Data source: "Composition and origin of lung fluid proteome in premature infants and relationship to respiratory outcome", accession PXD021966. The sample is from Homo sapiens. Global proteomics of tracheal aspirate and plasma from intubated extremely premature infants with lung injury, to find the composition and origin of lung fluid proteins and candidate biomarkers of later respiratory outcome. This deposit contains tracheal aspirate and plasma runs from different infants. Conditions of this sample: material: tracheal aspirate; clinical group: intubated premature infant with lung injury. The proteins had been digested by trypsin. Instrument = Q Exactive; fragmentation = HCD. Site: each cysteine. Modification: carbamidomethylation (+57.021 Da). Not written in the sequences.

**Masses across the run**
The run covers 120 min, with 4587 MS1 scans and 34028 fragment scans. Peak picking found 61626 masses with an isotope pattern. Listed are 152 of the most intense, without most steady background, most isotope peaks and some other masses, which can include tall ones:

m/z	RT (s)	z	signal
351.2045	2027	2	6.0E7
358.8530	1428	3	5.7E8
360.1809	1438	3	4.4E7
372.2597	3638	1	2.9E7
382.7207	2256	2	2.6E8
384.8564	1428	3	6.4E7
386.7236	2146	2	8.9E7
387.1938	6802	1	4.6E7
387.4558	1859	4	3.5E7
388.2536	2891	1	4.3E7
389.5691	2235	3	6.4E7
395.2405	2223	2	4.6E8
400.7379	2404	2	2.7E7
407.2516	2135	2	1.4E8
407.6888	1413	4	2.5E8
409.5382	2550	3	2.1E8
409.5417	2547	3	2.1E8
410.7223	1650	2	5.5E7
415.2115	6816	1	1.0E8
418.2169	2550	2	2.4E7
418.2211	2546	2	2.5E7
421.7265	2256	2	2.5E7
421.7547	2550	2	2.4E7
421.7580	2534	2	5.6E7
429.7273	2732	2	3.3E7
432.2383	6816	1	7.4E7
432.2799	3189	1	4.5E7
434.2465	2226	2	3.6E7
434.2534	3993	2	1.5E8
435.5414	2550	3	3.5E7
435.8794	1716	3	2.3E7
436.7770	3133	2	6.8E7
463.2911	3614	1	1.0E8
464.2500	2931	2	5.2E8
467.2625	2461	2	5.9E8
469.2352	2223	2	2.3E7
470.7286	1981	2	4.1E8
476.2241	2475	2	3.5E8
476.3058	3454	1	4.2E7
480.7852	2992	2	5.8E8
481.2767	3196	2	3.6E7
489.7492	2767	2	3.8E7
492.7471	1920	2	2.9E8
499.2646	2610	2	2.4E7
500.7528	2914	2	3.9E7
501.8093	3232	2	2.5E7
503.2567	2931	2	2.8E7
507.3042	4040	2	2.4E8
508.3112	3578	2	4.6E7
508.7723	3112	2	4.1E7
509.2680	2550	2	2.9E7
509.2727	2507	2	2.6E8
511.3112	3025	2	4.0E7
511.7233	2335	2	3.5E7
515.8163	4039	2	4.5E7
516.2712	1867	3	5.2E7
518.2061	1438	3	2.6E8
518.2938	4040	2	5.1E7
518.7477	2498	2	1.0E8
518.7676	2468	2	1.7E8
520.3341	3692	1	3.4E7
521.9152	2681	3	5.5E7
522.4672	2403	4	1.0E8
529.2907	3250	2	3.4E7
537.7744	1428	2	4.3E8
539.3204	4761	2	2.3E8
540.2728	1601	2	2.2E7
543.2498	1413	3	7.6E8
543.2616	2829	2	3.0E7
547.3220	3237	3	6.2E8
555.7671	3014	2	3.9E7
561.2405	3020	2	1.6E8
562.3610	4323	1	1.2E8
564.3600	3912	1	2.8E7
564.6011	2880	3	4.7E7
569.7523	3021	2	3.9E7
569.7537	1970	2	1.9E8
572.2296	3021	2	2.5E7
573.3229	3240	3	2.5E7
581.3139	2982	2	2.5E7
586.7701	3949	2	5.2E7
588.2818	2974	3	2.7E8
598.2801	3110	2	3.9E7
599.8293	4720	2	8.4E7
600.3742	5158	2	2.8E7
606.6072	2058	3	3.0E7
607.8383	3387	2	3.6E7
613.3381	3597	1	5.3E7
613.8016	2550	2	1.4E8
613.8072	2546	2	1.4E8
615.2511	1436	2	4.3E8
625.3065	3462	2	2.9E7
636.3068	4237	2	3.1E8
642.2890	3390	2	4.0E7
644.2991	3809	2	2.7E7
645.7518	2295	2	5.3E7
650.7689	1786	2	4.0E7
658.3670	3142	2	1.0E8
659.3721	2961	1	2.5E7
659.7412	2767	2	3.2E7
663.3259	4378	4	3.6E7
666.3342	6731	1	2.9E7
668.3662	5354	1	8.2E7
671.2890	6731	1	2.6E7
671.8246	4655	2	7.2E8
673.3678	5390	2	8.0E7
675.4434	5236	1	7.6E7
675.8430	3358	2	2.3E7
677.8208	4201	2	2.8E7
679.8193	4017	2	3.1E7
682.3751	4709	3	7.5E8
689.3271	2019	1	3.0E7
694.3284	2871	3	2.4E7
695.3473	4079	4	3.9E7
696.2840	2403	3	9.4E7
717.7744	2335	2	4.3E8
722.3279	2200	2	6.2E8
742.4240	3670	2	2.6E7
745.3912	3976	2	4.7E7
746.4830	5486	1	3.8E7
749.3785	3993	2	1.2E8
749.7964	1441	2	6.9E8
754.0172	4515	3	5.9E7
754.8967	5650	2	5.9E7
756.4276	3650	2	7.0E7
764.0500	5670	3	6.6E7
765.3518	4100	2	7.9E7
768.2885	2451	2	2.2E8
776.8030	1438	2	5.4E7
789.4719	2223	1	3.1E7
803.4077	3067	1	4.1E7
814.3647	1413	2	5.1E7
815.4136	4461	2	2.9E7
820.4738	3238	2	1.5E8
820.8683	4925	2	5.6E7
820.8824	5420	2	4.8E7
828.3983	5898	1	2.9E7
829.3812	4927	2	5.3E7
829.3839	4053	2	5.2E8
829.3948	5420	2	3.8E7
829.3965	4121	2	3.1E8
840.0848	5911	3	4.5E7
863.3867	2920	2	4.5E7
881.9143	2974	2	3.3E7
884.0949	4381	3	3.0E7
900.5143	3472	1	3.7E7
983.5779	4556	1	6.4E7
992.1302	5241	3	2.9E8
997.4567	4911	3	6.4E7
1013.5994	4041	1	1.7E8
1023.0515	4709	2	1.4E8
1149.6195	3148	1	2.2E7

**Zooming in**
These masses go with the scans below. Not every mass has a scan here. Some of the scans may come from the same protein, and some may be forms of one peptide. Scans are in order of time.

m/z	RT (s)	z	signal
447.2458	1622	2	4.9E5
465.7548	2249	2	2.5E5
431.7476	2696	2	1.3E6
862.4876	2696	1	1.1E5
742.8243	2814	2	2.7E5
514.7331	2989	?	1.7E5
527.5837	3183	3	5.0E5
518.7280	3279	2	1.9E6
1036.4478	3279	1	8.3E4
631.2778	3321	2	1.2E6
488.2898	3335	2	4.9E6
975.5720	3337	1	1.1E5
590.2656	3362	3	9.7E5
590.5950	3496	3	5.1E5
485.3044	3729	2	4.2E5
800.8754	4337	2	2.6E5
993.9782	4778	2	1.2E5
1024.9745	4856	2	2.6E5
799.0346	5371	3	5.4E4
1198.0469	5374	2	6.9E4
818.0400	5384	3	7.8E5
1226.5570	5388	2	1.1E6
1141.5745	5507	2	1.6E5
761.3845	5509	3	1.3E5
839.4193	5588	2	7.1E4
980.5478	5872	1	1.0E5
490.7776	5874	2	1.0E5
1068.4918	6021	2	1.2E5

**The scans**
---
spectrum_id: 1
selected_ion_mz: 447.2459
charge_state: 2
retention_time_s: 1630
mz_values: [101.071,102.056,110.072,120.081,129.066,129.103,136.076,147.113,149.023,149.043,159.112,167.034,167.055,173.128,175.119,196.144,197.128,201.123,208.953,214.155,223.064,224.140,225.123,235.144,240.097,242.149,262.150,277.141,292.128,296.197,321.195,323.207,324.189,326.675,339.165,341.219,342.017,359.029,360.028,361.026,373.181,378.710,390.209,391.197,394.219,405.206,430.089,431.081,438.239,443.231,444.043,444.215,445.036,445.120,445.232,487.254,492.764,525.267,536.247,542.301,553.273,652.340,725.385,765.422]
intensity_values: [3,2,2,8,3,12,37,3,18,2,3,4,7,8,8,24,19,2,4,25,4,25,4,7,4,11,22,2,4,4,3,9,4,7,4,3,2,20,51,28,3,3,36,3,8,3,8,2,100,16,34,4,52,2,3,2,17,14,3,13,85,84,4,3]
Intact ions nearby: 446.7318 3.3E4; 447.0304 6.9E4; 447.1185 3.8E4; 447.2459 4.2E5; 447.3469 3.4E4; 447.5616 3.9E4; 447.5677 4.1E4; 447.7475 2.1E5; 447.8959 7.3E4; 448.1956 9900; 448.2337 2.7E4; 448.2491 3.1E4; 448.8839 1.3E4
Leading candidate: QLVYQSR (prob. 99%)
From: Galectin-3-binding protein (LGALS3BP, Q08380)
Explained peaks: y1 = 175.12 | y2 = 262.15 | y3 = 390.21 | y4 = 553.27 | y4++ = 277.14 | y5 = 652.34 | y5++ = 326.68 | y6 = 765.42 | b2 = 242.15 | b3 = 341.22 | y3-NH3 = 373.18 | y4-NH3 = 536.25 | b2-H2O = 224.14 | b2-NH3 = 225.12 | b3-H2O = 323.21 | b3-NH3 = 324.19 | b4-NH3 = 487.25 | a1 = 101.07 | a2 = 214.16 | p-H2O++ = 438.24 | YQ internal = 292.13 | VYQ internal = 391.20 | Imm-Y = 136.08

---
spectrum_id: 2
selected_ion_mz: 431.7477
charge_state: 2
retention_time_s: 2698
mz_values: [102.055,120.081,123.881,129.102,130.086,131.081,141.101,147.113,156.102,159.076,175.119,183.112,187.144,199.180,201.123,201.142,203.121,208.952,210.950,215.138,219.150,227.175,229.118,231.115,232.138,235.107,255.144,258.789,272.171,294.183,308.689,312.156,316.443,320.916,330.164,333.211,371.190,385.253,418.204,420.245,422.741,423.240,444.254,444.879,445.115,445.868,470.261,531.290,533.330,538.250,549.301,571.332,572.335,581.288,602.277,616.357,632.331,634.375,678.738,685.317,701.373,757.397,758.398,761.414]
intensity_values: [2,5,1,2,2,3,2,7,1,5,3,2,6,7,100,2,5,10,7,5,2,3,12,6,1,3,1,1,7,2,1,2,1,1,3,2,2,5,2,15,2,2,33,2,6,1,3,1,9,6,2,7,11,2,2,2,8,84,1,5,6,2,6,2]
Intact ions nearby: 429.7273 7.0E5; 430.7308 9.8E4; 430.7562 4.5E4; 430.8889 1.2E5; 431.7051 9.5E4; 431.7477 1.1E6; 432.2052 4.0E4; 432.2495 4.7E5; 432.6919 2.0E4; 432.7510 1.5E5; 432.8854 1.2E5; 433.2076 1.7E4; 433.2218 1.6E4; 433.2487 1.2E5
Leading candidate: DITLSSVK (prob. 98%)
From: Galectin-3-binding protein (LGALS3BP, Q08380)
Explained peaks: y1 = 147.11 | y3 = 333.21 | y4 = 420.25 | y5 = 533.33 | y6 = 634.38 | b2 = 229.12 | b3 = 330.16 | y1-H2O = 129.10 | y1-NH3 = 130.09 | y6-H2O = 616.36 | y6-H2O++ = 308.69 | b3-H2O = 312.16 | a2 = 201.12 | p-H2O++ = 422.74 | p-NH3++ = 423.24 | IT-CO internal = 187.14 | IT internal = 215.14

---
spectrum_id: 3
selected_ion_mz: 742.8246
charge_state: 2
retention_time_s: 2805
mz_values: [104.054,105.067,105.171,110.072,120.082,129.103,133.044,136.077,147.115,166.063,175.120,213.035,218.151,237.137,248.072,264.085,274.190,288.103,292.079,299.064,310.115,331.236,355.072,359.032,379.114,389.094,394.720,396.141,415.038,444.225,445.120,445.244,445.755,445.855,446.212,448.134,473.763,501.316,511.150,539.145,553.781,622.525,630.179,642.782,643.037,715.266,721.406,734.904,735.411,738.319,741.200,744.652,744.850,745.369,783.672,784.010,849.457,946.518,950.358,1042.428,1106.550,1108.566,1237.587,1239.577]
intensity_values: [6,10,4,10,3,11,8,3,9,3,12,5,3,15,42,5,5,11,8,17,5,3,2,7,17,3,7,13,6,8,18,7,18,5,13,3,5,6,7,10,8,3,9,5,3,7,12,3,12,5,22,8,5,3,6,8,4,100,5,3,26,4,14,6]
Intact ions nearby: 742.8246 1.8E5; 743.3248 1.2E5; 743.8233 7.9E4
Leading candidate: SCMCPQGYQVVR (prob. 99%)
From: EGF-containing fibulin-like extracellular matrix protein 1 (EFEMP1, Q12805)
Explained peaks: y1 = 175.12 | y2 = 274.19 | y4 = 501.32 | y6 = 721.41 | y7 = 849.46 | y8 = 946.52 | y8++ = 473.76 | y9 = 1106.55 | y9++ = 553.78 | y10 = 1237.59 | b2 = 248.07 | b3 = 379.11 | b4 = 539.15 | a4 = 511.15 | CM-CO internal = 264.09 | CM internal = 292.08 | Imm-M = 104.05 | Imm-C(cam) = 133.04 | Imm-Y = 136.08

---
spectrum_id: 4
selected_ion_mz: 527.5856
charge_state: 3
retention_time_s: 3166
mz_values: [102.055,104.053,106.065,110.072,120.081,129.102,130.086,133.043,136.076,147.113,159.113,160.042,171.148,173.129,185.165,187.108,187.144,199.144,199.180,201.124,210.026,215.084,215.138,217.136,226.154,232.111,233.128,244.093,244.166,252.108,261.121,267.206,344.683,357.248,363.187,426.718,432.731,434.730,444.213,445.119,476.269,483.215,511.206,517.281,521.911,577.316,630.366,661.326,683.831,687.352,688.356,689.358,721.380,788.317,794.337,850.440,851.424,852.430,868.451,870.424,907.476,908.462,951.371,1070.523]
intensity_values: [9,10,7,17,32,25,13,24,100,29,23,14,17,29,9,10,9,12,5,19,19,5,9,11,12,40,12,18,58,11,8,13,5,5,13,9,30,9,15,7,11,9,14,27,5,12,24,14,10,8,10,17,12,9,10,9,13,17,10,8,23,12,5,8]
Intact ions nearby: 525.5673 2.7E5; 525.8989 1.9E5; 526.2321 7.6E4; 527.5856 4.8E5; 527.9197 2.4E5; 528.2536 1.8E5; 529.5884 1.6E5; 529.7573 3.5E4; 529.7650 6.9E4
Leading candidate: CVNHYGGYLCLPK (prob. 99%)
From: EGF-containing fibulin-like extracellular matrix protein 1 (EFEMP1, Q12805)
Explained peaks: y1 = 147.11 | y2 = 244.17 | y3 = 357.25 | y4 = 517.28 | y5 = 630.37 | y7 = 850.44 | y8 = 907.48 | y9 = 1070.52 | y11++ = 661.33 | b4 = 511.21 | b7 = 788.32 | b8 = 951.37 | y1-H2O = 129.10 | y1-NH3 = 130.09 | y2-H2O = 226.15 | a1 = 133.04 | a2 = 232.11 | a4 = 483.22 | p-NH3+++ = 521.91 | NH internal = 252.11 | Imm-H = 110.07 | Imm-Y = 136.08

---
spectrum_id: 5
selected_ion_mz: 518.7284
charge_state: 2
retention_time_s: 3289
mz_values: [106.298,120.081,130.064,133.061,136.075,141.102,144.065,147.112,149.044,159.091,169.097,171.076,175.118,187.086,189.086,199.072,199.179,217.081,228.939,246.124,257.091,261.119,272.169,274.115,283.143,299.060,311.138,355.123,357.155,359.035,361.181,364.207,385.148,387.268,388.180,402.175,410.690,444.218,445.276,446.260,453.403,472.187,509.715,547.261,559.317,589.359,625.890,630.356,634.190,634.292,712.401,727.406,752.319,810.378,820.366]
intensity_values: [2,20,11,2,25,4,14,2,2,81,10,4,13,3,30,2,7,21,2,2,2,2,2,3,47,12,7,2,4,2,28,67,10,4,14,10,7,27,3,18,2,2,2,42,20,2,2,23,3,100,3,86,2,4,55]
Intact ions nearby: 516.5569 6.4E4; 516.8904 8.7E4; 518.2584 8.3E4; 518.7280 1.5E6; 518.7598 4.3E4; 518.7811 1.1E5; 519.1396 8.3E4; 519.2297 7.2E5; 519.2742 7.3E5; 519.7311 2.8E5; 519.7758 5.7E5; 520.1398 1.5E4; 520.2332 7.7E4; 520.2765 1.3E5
Leading candidate: DTWSWGER (prob. 99%)
From: Galectin-3-binding protein (LGALS3BP, Q08380)
Explained peaks: y1 = 175.12 | y3 = 361.18 | y4 = 547.26 | y5 = 634.29 | y6 = 820.37 | y6++ = 410.69 | b2 = 217.08 | y6-NH3++ = 402.18 | b2-H2O = 199.07 | b3-H2O = 385.15 | a2 = 189.09 | WS-CO internal = 246.12 | WS internal = 274.12 | Imm-W = 159.09

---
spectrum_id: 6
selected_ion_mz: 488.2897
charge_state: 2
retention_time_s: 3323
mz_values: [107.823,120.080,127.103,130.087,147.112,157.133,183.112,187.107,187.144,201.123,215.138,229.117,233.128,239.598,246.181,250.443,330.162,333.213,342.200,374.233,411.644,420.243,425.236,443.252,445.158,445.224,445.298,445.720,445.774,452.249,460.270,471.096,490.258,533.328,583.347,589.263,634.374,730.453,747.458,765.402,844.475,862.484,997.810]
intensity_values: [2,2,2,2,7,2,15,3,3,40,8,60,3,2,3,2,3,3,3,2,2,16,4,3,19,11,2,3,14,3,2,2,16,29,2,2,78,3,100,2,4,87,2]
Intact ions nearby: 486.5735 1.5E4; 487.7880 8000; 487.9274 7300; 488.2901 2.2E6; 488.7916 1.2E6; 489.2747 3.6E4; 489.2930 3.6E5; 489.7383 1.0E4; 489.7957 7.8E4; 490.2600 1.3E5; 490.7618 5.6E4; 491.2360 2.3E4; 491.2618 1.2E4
Relative to scan 2, this peptide measures about 113.08 Da heavier. The peaks in common include scan 2's y1, y3, y4, y5 and y6. Shifted by that mass: that scan's b2 to 342.20 (b3 here), b3 to 443.25 (b4 here).
Leading candidate: IDITLSSVK (prob. 99%)
From: Galectin-3-binding protein (LGALS3BP, Q08380)
Explained peaks: y1 = 147.11 | y2 = 246.18 | y3 = 333.21 | y4 = 420.24 | y5 = 533.33 | y6 = 634.37 | y7 = 747.46 | y7++ = 374.23 | y8 = 862.48 | b2 = 229.12 | b3 = 342.20 | b4 = 443.25 | y1-NH3 = 130.09 | y8-H2O = 844.48 | b4-H2O = 425.24 | a2 = 201.12 | SV internal = 187.11 | IT-CO internal = 187.14 | IT internal = 215.14 | DIT internal = 330.16

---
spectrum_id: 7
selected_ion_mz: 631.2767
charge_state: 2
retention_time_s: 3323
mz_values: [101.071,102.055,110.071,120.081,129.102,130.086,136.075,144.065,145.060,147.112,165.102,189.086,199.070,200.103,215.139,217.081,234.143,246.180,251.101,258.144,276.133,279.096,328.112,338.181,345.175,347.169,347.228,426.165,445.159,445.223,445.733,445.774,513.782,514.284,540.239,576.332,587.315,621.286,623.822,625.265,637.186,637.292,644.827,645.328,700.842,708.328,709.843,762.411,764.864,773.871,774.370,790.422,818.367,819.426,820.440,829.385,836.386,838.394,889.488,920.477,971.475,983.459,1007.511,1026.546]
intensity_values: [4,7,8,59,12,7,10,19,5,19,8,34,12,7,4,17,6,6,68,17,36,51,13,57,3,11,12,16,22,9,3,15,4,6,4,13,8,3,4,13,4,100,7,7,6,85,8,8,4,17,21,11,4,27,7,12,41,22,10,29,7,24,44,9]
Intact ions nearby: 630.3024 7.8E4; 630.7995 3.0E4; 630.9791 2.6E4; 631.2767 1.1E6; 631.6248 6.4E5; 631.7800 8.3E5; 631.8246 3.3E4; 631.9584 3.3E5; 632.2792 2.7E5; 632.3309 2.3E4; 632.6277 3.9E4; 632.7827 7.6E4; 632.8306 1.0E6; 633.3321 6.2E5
Leading candidate: DYFQAPSDYR (prob. 99%)
From: Galectin-3-binding protein (LGALS3BP, Q08380)
Explained peaks: y2 = 338.18 | y4 = 540.24 | y5 = 637.29 | y6 = 708.33 | y7 = 836.39 | y8 = 983.46 | b2 = 279.10 | b3 = 426.17 | b5 = 625.27 | a2 = 251.10 | QA internal = 200.10 | FQ internal = 276.13 | FQA internal = 347.17 | Imm-Q = 101.07 | Imm-F = 120.08 | Imm-Y = 136.08

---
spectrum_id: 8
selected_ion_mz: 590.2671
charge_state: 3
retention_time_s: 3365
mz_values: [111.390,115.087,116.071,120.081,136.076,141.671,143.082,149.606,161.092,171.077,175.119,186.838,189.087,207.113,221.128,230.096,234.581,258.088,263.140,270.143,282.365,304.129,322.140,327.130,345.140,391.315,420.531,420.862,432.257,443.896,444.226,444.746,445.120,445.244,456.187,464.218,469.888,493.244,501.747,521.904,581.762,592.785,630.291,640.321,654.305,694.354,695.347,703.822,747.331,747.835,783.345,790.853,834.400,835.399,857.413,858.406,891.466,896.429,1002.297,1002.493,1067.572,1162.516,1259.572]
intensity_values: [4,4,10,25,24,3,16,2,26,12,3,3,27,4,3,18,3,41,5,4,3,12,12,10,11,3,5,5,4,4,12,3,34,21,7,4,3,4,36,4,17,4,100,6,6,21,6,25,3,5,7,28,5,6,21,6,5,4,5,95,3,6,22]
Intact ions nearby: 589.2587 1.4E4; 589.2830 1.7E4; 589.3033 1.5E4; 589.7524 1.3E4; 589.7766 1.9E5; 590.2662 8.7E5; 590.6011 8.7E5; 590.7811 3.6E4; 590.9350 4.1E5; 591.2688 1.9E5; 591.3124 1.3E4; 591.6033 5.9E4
Leading candidate: STSSFPCPAGHFNGFR (prob. 99%)
From: Galectin-3-binding protein (LGALS3BP, Q08380)
Explained peaks: y1 = 175.12 | y4 = 493.24 | y5 = 640.32 | y7 = 834.40 | y9 = 1002.49 | y9++ = 501.75 | y10 = 1162.52 | y10++ = 581.76 | y11 = 1259.57 | y11++ = 630.29 | y12++ = 703.82 | y13++ = 747.33 | y14++ = 790.85 | b2 = 189.09 | b2-H2O = 171.08 | b4-H2O = 345.14 | a2 = 161.09 | PC-CO internal = 230.10 | PC internal = 258.09 | SSF-H2O internal = 304.13 | SSF internal = 322.14 | Imm-F = 120.08 | y13++ isotope = 747.84

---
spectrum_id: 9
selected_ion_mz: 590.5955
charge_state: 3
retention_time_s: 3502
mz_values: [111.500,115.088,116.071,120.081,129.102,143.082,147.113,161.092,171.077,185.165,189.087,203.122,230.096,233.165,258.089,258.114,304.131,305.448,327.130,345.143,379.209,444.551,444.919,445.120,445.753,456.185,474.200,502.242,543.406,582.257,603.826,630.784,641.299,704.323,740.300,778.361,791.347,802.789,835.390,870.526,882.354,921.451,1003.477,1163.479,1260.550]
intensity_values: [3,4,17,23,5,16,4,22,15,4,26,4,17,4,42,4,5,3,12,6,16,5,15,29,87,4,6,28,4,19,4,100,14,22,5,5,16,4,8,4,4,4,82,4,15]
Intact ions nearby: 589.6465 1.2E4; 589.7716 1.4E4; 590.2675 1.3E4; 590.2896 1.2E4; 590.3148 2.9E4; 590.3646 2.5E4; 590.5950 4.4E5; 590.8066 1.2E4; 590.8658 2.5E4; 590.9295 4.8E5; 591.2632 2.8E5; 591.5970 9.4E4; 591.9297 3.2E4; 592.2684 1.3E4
Relative to scan 8, this peptide measures about 0.99 Da heavier. Shared peaks include that scan's b2. Shifted by that mass, divided by the ion's charge: scan 8's y5 to 641.30, y7 to 835.39, y9 to 1003.48, y9++ to 502.24, y10++ to 582.26.
Leading candidate: STSSFPCPAGHFN[Deamidated]GFR (prob. 98%)
From: Galectin-3-binding protein (LGALS3BP, Q08380)
Explained peaks: y3 = 379.21 | y5 = 641.30 | y6 = 778.36 | y7 = 835.39 | y9 = 1003.48 | y9++ = 502.24 | y10++ = 582.26 | y11 = 1260.55 | y11++ = 630.78 | y12++ = 704.32 | y14++ = 791.35 | b2 = 189.09 | b2-H2O = 171.08 | b4-H2O = 345.14 | a2 = 161.09 | PC-CO internal = 230.10 | PC internal = 258.09 | Imm-F = 120.08

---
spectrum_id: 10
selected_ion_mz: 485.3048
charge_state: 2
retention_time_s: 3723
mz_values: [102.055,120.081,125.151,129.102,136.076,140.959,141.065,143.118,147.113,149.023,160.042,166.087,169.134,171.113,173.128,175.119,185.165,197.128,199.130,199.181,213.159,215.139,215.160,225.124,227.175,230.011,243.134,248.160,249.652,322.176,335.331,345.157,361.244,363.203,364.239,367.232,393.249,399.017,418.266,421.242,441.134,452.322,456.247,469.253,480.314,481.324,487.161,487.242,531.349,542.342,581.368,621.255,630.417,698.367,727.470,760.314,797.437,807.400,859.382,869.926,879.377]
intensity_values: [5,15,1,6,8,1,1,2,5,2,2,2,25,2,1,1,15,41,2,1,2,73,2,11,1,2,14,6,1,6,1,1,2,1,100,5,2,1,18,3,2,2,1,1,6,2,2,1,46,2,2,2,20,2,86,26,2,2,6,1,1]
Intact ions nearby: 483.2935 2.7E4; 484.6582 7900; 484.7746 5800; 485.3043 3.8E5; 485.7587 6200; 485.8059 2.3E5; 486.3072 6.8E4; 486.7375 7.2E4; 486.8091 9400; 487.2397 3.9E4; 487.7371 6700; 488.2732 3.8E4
Leading candidate: ELPVLGLTK (prob. 99%)
From: Galectin-3-binding protein (LGALS3BP, Q08380)
Explained peaks: y1 = 147.11 | y2 = 248.16 | y3 = 361.24 | y4 = 418.27 | y5 = 531.35 | y6 = 630.42 | y7 = 727.47 | y7++ = 364.24 | b2 = 243.13 | y1-H2O = 129.10 | b2-H2O = 225.12 | b3-H2O = 322.18 | b4-H2O = 421.24 | a1 = 102.06 | a2 = 215.14 | LG-CO internal = 143.12 | PV-CO internal = 169.13 | LG internal = 171.11 | VL-CO internal = 185.17 | PV internal = 197.13 | VL internal = 213.16 | PVLG internal = 367.23 | PVLGL internal = 480.31 | PVLGLT internal = 581.37

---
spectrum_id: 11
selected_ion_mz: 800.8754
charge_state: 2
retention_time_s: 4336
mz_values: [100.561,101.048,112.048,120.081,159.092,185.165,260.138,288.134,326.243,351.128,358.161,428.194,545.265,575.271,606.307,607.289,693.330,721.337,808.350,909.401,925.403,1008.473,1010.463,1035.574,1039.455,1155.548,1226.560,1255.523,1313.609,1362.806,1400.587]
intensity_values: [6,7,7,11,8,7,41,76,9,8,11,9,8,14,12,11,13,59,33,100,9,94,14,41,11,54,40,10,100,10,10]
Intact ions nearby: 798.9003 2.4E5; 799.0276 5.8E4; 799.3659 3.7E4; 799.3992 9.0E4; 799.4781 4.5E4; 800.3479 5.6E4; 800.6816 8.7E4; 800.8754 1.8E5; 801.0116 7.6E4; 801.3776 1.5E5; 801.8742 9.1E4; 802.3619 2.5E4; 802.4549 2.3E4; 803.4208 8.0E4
Leading candidate: TWSAFVTDSSWSAR (prob. 99%)
From: Galectin-3-binding protein (LGALS3BP, Q08380)
Explained peaks: y5 = 606.31 | y6 = 693.33 | y7 = 808.35 | y8 = 909.40 | y9 = 1008.47 | y10 = 1155.55 | y11 = 1226.56 | y12 = 1313.61 | b2 = 288.13 | b4-H2O = 428.19 | b5-H2O = 575.27 | a2 = 260.14 | Imm-F = 120.08 | Imm-W = 159.09

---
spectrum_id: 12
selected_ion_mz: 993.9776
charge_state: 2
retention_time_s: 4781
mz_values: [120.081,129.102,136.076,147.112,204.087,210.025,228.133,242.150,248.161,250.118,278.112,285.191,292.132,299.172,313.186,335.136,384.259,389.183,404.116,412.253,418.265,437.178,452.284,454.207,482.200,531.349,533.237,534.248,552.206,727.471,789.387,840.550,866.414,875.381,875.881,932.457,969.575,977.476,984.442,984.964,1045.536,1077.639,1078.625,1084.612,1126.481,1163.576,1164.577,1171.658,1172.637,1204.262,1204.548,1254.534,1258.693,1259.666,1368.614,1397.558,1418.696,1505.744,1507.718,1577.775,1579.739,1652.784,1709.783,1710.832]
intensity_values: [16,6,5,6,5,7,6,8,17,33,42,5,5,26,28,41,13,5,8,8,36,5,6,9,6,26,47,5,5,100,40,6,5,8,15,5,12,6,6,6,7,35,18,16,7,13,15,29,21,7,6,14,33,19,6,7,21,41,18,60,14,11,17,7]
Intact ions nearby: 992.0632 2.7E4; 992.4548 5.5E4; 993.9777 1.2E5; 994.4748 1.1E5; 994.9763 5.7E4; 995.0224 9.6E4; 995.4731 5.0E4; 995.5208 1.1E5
Compared with scan 10, this peptide measures about 1017.35 Da heavier. The peaks in common include scan 10's y1, y2, y4, y5 and y7.
Leading candidate: NYGFSCSSDELPVLGLTK (prob. 99%)
From: Galectin-3-binding protein (LGALS3BP, Q08380)
Explained peaks: y1 = 147.11 | y2 = 248.16 | y4 = 418.27 | y5 = 531.35 | y7 = 727.47 | y8 = 840.55 | y10 = 1084.61 | y11 = 1171.66 | y12 = 1258.69 | y13 = 1418.70 | y14 = 1505.74 | b2 = 278.11 | b3 = 335.14 | b4 = 482.20 | y1-H2O = 129.10 | b5-NH3 = 552.21 | a2 = 250.12 | a4 = 454.21 | p-H2O++ = 984.96 | Imm-F = 120.08 | Imm-Y = 136.08

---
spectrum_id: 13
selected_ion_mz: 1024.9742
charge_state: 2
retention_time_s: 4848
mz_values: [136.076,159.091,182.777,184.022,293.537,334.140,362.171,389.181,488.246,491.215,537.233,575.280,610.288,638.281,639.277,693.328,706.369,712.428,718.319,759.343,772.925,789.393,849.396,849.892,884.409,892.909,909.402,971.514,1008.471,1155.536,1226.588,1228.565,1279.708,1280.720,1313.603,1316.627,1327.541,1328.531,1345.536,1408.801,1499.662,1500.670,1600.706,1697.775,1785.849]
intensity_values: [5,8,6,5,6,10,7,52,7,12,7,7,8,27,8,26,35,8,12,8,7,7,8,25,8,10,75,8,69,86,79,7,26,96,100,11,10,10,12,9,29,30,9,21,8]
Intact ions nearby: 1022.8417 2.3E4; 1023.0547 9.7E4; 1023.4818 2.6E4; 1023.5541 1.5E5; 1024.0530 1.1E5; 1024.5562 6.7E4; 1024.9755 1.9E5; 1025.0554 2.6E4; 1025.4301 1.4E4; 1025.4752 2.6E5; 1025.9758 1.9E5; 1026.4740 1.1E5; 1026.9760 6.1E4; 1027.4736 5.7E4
Against scan 11, this peptide measures about 448.20 Da heavier. Recurring here: scan 11's y6, y8, y9, y10 and y12.
Leading candidate: YTSPTWSAFVTDSSWSAR (prob. 99%)
From: Galectin-3-binding protein (LGALS3BP, Q08380)
Explained peaks: y6 = 693.33 | y8 = 909.40 | y9 = 1008.47 | y10 = 1155.54 | y12 = 1313.60 | y15 = 1697.78 | y15++ = 849.40 | y16++ = 892.91 | b3-H2O = 334.14 | b6-H2O = 718.32 | Imm-Y = 136.08 | Imm-W = 159.09

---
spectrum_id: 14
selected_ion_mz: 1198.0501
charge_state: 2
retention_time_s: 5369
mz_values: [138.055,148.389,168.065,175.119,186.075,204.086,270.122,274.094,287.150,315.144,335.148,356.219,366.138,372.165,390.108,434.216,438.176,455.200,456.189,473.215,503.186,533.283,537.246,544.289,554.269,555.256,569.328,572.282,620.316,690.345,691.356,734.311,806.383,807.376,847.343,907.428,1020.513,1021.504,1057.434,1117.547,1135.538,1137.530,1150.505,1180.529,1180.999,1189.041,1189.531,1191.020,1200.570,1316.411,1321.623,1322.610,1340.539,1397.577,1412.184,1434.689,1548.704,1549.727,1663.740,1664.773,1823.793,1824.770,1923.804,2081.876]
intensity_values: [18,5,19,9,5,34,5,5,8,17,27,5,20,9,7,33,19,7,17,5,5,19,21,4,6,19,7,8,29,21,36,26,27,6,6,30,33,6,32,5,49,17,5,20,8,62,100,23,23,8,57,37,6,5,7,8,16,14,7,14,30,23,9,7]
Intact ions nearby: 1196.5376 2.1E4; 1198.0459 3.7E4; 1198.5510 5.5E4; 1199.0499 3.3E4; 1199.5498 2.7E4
Leading candidate: QWGTVCDNLWDLTDASVVCR (prob. 99%)
From: Galectin-3-binding protein (LGALS3BP, Q08380)
Explained peaks: y1 = 175.12 | y2 = 335.15 | y3 = 434.22 | y4 = 533.28 | y5 = 620.32 | y6 = 691.36 | y7 = 806.38 | y8 = 907.43 | y9 = 1020.51 | y10 = 1135.54 | y11 = 1321.62 | y12 = 1434.69 | y15 = 1823.79 | b2 = 315.14 | b3 = 372.17 | b4 = 473.22 | b5 = 572.28 | b7 = 847.34 | y10-H2O = 1117.55 | b4-H2O = 455.20 | b4-NH3 = 456.19 | b5-H2O = 554.27 | b5-NH3 = 555.26 | b9-NH3 = 1057.43 | a2 = 287.15 | a5 = 544.29 | p-H2O++ = 1189.04 | p-NH3++ = 1189.53 | CDN internal = 390.11

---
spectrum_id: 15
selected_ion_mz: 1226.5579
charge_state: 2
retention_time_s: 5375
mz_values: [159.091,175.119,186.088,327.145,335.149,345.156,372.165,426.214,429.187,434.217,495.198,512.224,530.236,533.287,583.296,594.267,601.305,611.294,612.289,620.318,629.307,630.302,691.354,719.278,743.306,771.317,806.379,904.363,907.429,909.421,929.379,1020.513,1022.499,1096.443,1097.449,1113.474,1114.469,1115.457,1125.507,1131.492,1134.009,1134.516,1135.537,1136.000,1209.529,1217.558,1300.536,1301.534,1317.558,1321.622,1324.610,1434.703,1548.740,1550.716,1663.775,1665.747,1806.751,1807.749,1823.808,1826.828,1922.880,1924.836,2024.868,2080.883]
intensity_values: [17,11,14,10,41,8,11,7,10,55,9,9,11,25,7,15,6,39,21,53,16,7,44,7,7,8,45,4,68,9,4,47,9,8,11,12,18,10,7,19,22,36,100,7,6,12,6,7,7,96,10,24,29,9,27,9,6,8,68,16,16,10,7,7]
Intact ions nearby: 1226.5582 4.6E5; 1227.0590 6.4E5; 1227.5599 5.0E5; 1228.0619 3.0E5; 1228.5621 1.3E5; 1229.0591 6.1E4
Relative to scan 14, the neutral mass is about 57.02 Da heavier. Shared peaks include scan 14's y6, y7, y8, y9, y10, y11, y12 and y15. Shifted by that mass: that scan's b2 to 372.17 (b3 here), b3 to 429.19 (b4 here), b4 to 530.24 (b5 here), b5 to 629.31 (b6 here), b7 to 904.36 (b8 here).
Leading candidate: GQWGTVCDNLWDLTDASVVCR (prob. 99%)
From: Galectin-3-binding protein (LGALS3BP, Q08380)
Explained peaks: y1 = 175.12 | y2 = 335.15 | y3 = 434.22 | y4 = 533.29 | y5 = 620.32 | y6 = 691.35 | y7 = 806.38 | y8 = 907.43 | y9 = 1020.51 | y10 = 1135.54 | y11 = 1321.62 | y12 = 1434.70 | y13 = 1548.74 | y14 = 1663.78 | y15 = 1823.81 | y16 = 1922.88 | y19++ = 1134.01 | b2 = 186.09 | b3 = 372.17 | b4 = 429.19 | b5 = 530.24 | b6 = 629.31 | b8 = 904.36 | b10 = 1131.49 | b11 = 1317.56 | y15-NH3 = 1806.75 | y19-NH3++ = 1125.51 | b5-H2O = 512.22 | b6-H2O = 611.29 | b7-H2O = 771.32 | b10-H2O = 1113.47 | b10-NH3 = 1114.47 | b11-NH3 = 1300.54 | a6 = 601.31 | p-H2O++ = 1217.56 | WGT-H2O internal = 327.15 | WGT internal = 345.16 | Imm-W = 159.09 | y19++ isotope = 1134.52 | b11-NH3 isotope = 1301.53 | y15-NH3 isotope = 1807.75

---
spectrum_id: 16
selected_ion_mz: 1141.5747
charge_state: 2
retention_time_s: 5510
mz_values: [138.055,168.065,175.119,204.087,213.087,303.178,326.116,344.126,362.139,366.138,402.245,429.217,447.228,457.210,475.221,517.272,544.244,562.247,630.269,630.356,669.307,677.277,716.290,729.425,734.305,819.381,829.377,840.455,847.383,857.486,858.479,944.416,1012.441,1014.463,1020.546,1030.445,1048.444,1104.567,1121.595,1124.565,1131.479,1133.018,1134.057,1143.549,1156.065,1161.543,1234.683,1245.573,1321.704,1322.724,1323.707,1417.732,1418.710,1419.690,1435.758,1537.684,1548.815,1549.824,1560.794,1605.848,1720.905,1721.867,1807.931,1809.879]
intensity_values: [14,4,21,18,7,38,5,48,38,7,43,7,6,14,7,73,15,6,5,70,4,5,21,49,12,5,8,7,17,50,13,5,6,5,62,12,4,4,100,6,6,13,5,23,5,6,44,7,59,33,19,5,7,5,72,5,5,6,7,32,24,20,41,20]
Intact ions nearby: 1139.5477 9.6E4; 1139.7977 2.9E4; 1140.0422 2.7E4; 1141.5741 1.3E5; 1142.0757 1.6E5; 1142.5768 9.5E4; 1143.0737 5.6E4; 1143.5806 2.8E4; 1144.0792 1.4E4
Leading candidate: ETMLSDGLNSLTYQVLDVQR (prob. 99%)
From: Beta-1,4-galactosyltransferase 1 (B4GALT1, P15291)
Explained peaks: y1 = 175.12 | y2 = 303.18 | y3 = 402.25 | y4 = 517.27 | y5 = 630.36 | y6 = 729.43 | y7 = 857.49 | y8 = 1020.55 | y9 = 1121.60 | y10 = 1234.68 | y11 = 1321.70 | y12 = 1435.76 | y13 = 1548.82 | y14 = 1605.85 | y15 = 1720.91 | y16 = 1807.93 | b3 = 362.14 | b4 = 475.22 | b5 = 562.25 | b6 = 677.28 | b7 = 734.31 | b8 = 847.38 | b10 = 1048.44 | b11 = 1161.54 | y7-NH3 = 840.46 | y9-NH3 = 1104.57 | y12-H2O = 1417.73 | y12-NH3 = 1418.71 | b2-H2O = 213.09 | b3-H2O = 344.13 | b4-H2O = 457.21 | b5-H2O = 544.24 | b7-H2O = 716.29 | b8-H2O = 829.38 | b9-NH3 = 944.42 | b10-H2O = 1030.45 | b11-H2O = 1143.55 | b12-NH3 = 1245.57 | a4 = 447.23 | y13 isotope = 1549.82

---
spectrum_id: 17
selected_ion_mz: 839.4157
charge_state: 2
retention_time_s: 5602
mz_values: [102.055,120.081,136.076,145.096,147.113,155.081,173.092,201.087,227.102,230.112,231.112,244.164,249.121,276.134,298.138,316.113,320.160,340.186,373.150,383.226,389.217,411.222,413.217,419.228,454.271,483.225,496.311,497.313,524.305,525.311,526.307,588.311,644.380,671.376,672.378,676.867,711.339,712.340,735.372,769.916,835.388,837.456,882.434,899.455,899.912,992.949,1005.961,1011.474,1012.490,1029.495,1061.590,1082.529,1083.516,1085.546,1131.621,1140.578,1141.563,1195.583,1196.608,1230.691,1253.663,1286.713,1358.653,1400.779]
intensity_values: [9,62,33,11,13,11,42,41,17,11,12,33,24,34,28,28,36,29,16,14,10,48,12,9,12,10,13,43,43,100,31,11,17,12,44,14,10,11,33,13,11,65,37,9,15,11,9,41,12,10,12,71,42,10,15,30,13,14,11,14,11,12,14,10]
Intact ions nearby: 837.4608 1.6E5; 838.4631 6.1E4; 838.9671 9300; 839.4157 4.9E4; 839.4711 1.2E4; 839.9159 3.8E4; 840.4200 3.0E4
Leading candidate: TAFYLAEFFVNEAR (prob. 99%)
From: Gamma-glutamyl hydrolase (GGH, Q92820)
Explained peaks: y5 = 588.31 | y6 = 735.37 | y7 = 882.43 | y8 = 1011.47 | y9 = 1082.53 | y11 = 1358.65 | b2 = 173.09 | b3 = 320.16 | b4 = 483.23 | b2-H2O = 155.08 | a2 = 145.10 | Imm-E = 102.06 | Imm-F = 120.08 | Imm-Y = 136.08

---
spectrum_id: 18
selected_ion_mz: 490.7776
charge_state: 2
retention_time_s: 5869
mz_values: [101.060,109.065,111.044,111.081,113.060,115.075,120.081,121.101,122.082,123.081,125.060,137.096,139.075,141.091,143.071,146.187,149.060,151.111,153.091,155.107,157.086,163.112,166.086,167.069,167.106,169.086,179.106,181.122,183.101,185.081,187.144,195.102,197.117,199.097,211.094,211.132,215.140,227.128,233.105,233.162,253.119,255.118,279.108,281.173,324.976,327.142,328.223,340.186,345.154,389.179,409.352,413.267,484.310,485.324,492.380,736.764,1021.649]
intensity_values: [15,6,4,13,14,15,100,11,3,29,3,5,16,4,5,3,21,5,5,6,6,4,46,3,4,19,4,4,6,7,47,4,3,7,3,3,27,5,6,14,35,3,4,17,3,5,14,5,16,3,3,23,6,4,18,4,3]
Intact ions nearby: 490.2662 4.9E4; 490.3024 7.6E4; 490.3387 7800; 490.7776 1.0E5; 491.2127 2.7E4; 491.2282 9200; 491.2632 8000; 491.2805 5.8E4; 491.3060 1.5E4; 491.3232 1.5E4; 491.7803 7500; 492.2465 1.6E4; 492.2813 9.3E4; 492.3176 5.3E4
Leading candidate: TIIVGPFSF (prob. 98%)
From: EGF-containing fibulin-like extracellular matrix protein 1 (EFEMP1, Q12805)
Explained peaks: y1 = 166.09 | y2 = 253.12 | b2 = 215.14 | b3 = 328.22 | b5 = 484.31 | a2 = 187.14 | Imm-F = 120.08

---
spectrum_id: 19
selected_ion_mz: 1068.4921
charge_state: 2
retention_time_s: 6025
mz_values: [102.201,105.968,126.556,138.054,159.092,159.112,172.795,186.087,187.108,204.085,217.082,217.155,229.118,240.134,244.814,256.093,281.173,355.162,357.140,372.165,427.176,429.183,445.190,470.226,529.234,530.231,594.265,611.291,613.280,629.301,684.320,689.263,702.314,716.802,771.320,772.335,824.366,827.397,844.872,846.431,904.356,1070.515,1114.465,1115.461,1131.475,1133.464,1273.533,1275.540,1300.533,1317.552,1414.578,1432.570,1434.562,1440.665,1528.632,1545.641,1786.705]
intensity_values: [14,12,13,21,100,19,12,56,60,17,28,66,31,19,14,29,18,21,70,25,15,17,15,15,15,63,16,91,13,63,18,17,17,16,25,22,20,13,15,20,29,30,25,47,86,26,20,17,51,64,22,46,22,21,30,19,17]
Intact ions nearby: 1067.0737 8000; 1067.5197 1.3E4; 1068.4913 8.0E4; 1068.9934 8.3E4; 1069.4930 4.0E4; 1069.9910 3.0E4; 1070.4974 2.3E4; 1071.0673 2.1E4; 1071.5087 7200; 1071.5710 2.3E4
Against scan 15, this peptide measures about 316.13 Da lighter. Recurring here: that scan's b2, b3, b4, b5, b6, b8, b10 and b11. Moved by the same mass: that scan's y4 to 217.16 (y2 here).
Leading candidate: GQWGTVCDNLWDLTDASVV (prob. 99%)
From: Galectin-3-binding protein (LGALS3BP, Q08380)
Explained peaks: y2 = 217.16 | b2 = 186.09 | b3 = 372.17 | b4 = 429.18 | b5 = 530.23 | b6 = 629.30 | b8 = 904.36 | b10 = 1131.48 | b11 = 1317.55 | b12 = 1432.57 | b13 = 1545.64 | b6-H2O = 611.29 | b7-H2O = 771.32 | b10-NH3 = 1114.47 | b11-NH3 = 1300.53 | b12-H2O = 1414.58 | b13-NH3 = 1528.63 | SV-CO internal = 159.11 | SV internal = 187.11 | TD internal = 217.08 | DL internal = 229.12 | DLTD internal = 445.19 | DNLW internal = 529.23 | Imm-W = 159.09

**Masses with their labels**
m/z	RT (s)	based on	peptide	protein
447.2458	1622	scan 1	QLVYQSR	LGALS3BP
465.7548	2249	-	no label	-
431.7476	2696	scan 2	DITLSSVK	LGALS3BP
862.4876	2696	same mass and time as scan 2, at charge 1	DITLSSVK	LGALS3BP
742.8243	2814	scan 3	SCMCPQGYQVVR	EFEMP1
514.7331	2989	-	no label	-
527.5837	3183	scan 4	CVNHYGGYLCLPK	EFEMP1
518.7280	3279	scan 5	DTWSWGER	LGALS3BP
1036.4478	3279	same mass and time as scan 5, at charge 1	DTWSWGER	LGALS3BP
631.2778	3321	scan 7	DYFQAPSDYR	LGALS3BP
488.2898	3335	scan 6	IDITLSSVK	LGALS3BP
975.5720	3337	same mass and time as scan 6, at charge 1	IDITLSSVK	LGALS3BP
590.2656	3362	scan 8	STSSFPCPAGHFNGFR	LGALS3BP
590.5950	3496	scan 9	STSSFPCPAGHFN[Deamidated]GFR	LGALS3BP
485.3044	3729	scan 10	ELPVLGLTK	LGALS3BP
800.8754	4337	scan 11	TWSAFVTDSSWSAR	LGALS3BP
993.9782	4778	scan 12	NYGFSCSSDELPVLGLTK	LGALS3BP
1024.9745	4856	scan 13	YTSPTWSAFVTDSSWSAR	LGALS3BP
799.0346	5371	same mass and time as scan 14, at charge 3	QWGTVCDNLWDLTDASVVCR	LGALS3BP
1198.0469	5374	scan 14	QWGTVCDNLWDLTDASVVCR	LGALS3BP
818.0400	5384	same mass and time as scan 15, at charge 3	GQWGTVCDNLWDLTDASVVCR	LGALS3BP
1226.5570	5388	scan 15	GQWGTVCDNLWDLTDASVVCR	LGALS3BP
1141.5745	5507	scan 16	ETMLSDGLNSLTYQVLDVQR	B4GALT1
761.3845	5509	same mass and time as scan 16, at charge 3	ETMLSDGLNSLTYQVLDVQR	B4GALT1
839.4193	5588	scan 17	TAFYLAEFFVNEAR	GGH
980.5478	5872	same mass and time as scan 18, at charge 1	TIIVGPFSF	EFEMP1
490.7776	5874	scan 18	TIIVGPFSF	EFEMP1
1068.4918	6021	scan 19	GQWGTVCDNLWDLTDASVV	LGALS3BP

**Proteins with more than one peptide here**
- Scans 1, 2, 5, 6, 7, 8, 9, 10, 11, 12, 13, 14, 15 and 19: 13 peptides of Galectin-3-binding protein (LGALS3BP, Q08380). These scans cover residues 43-63, 217-225, 326-333, 409-426, 429-435, 445-454, 491-508 and 555-570 of its 585 residues.
- Scans 3, 4 and 18: 3 peptides of EGF-containing fibulin-like extracellular matrix protein 1 (EFEMP1, Q12805). These scans cover residues 61-73, 317-328 and 485-493 of its 493 residues.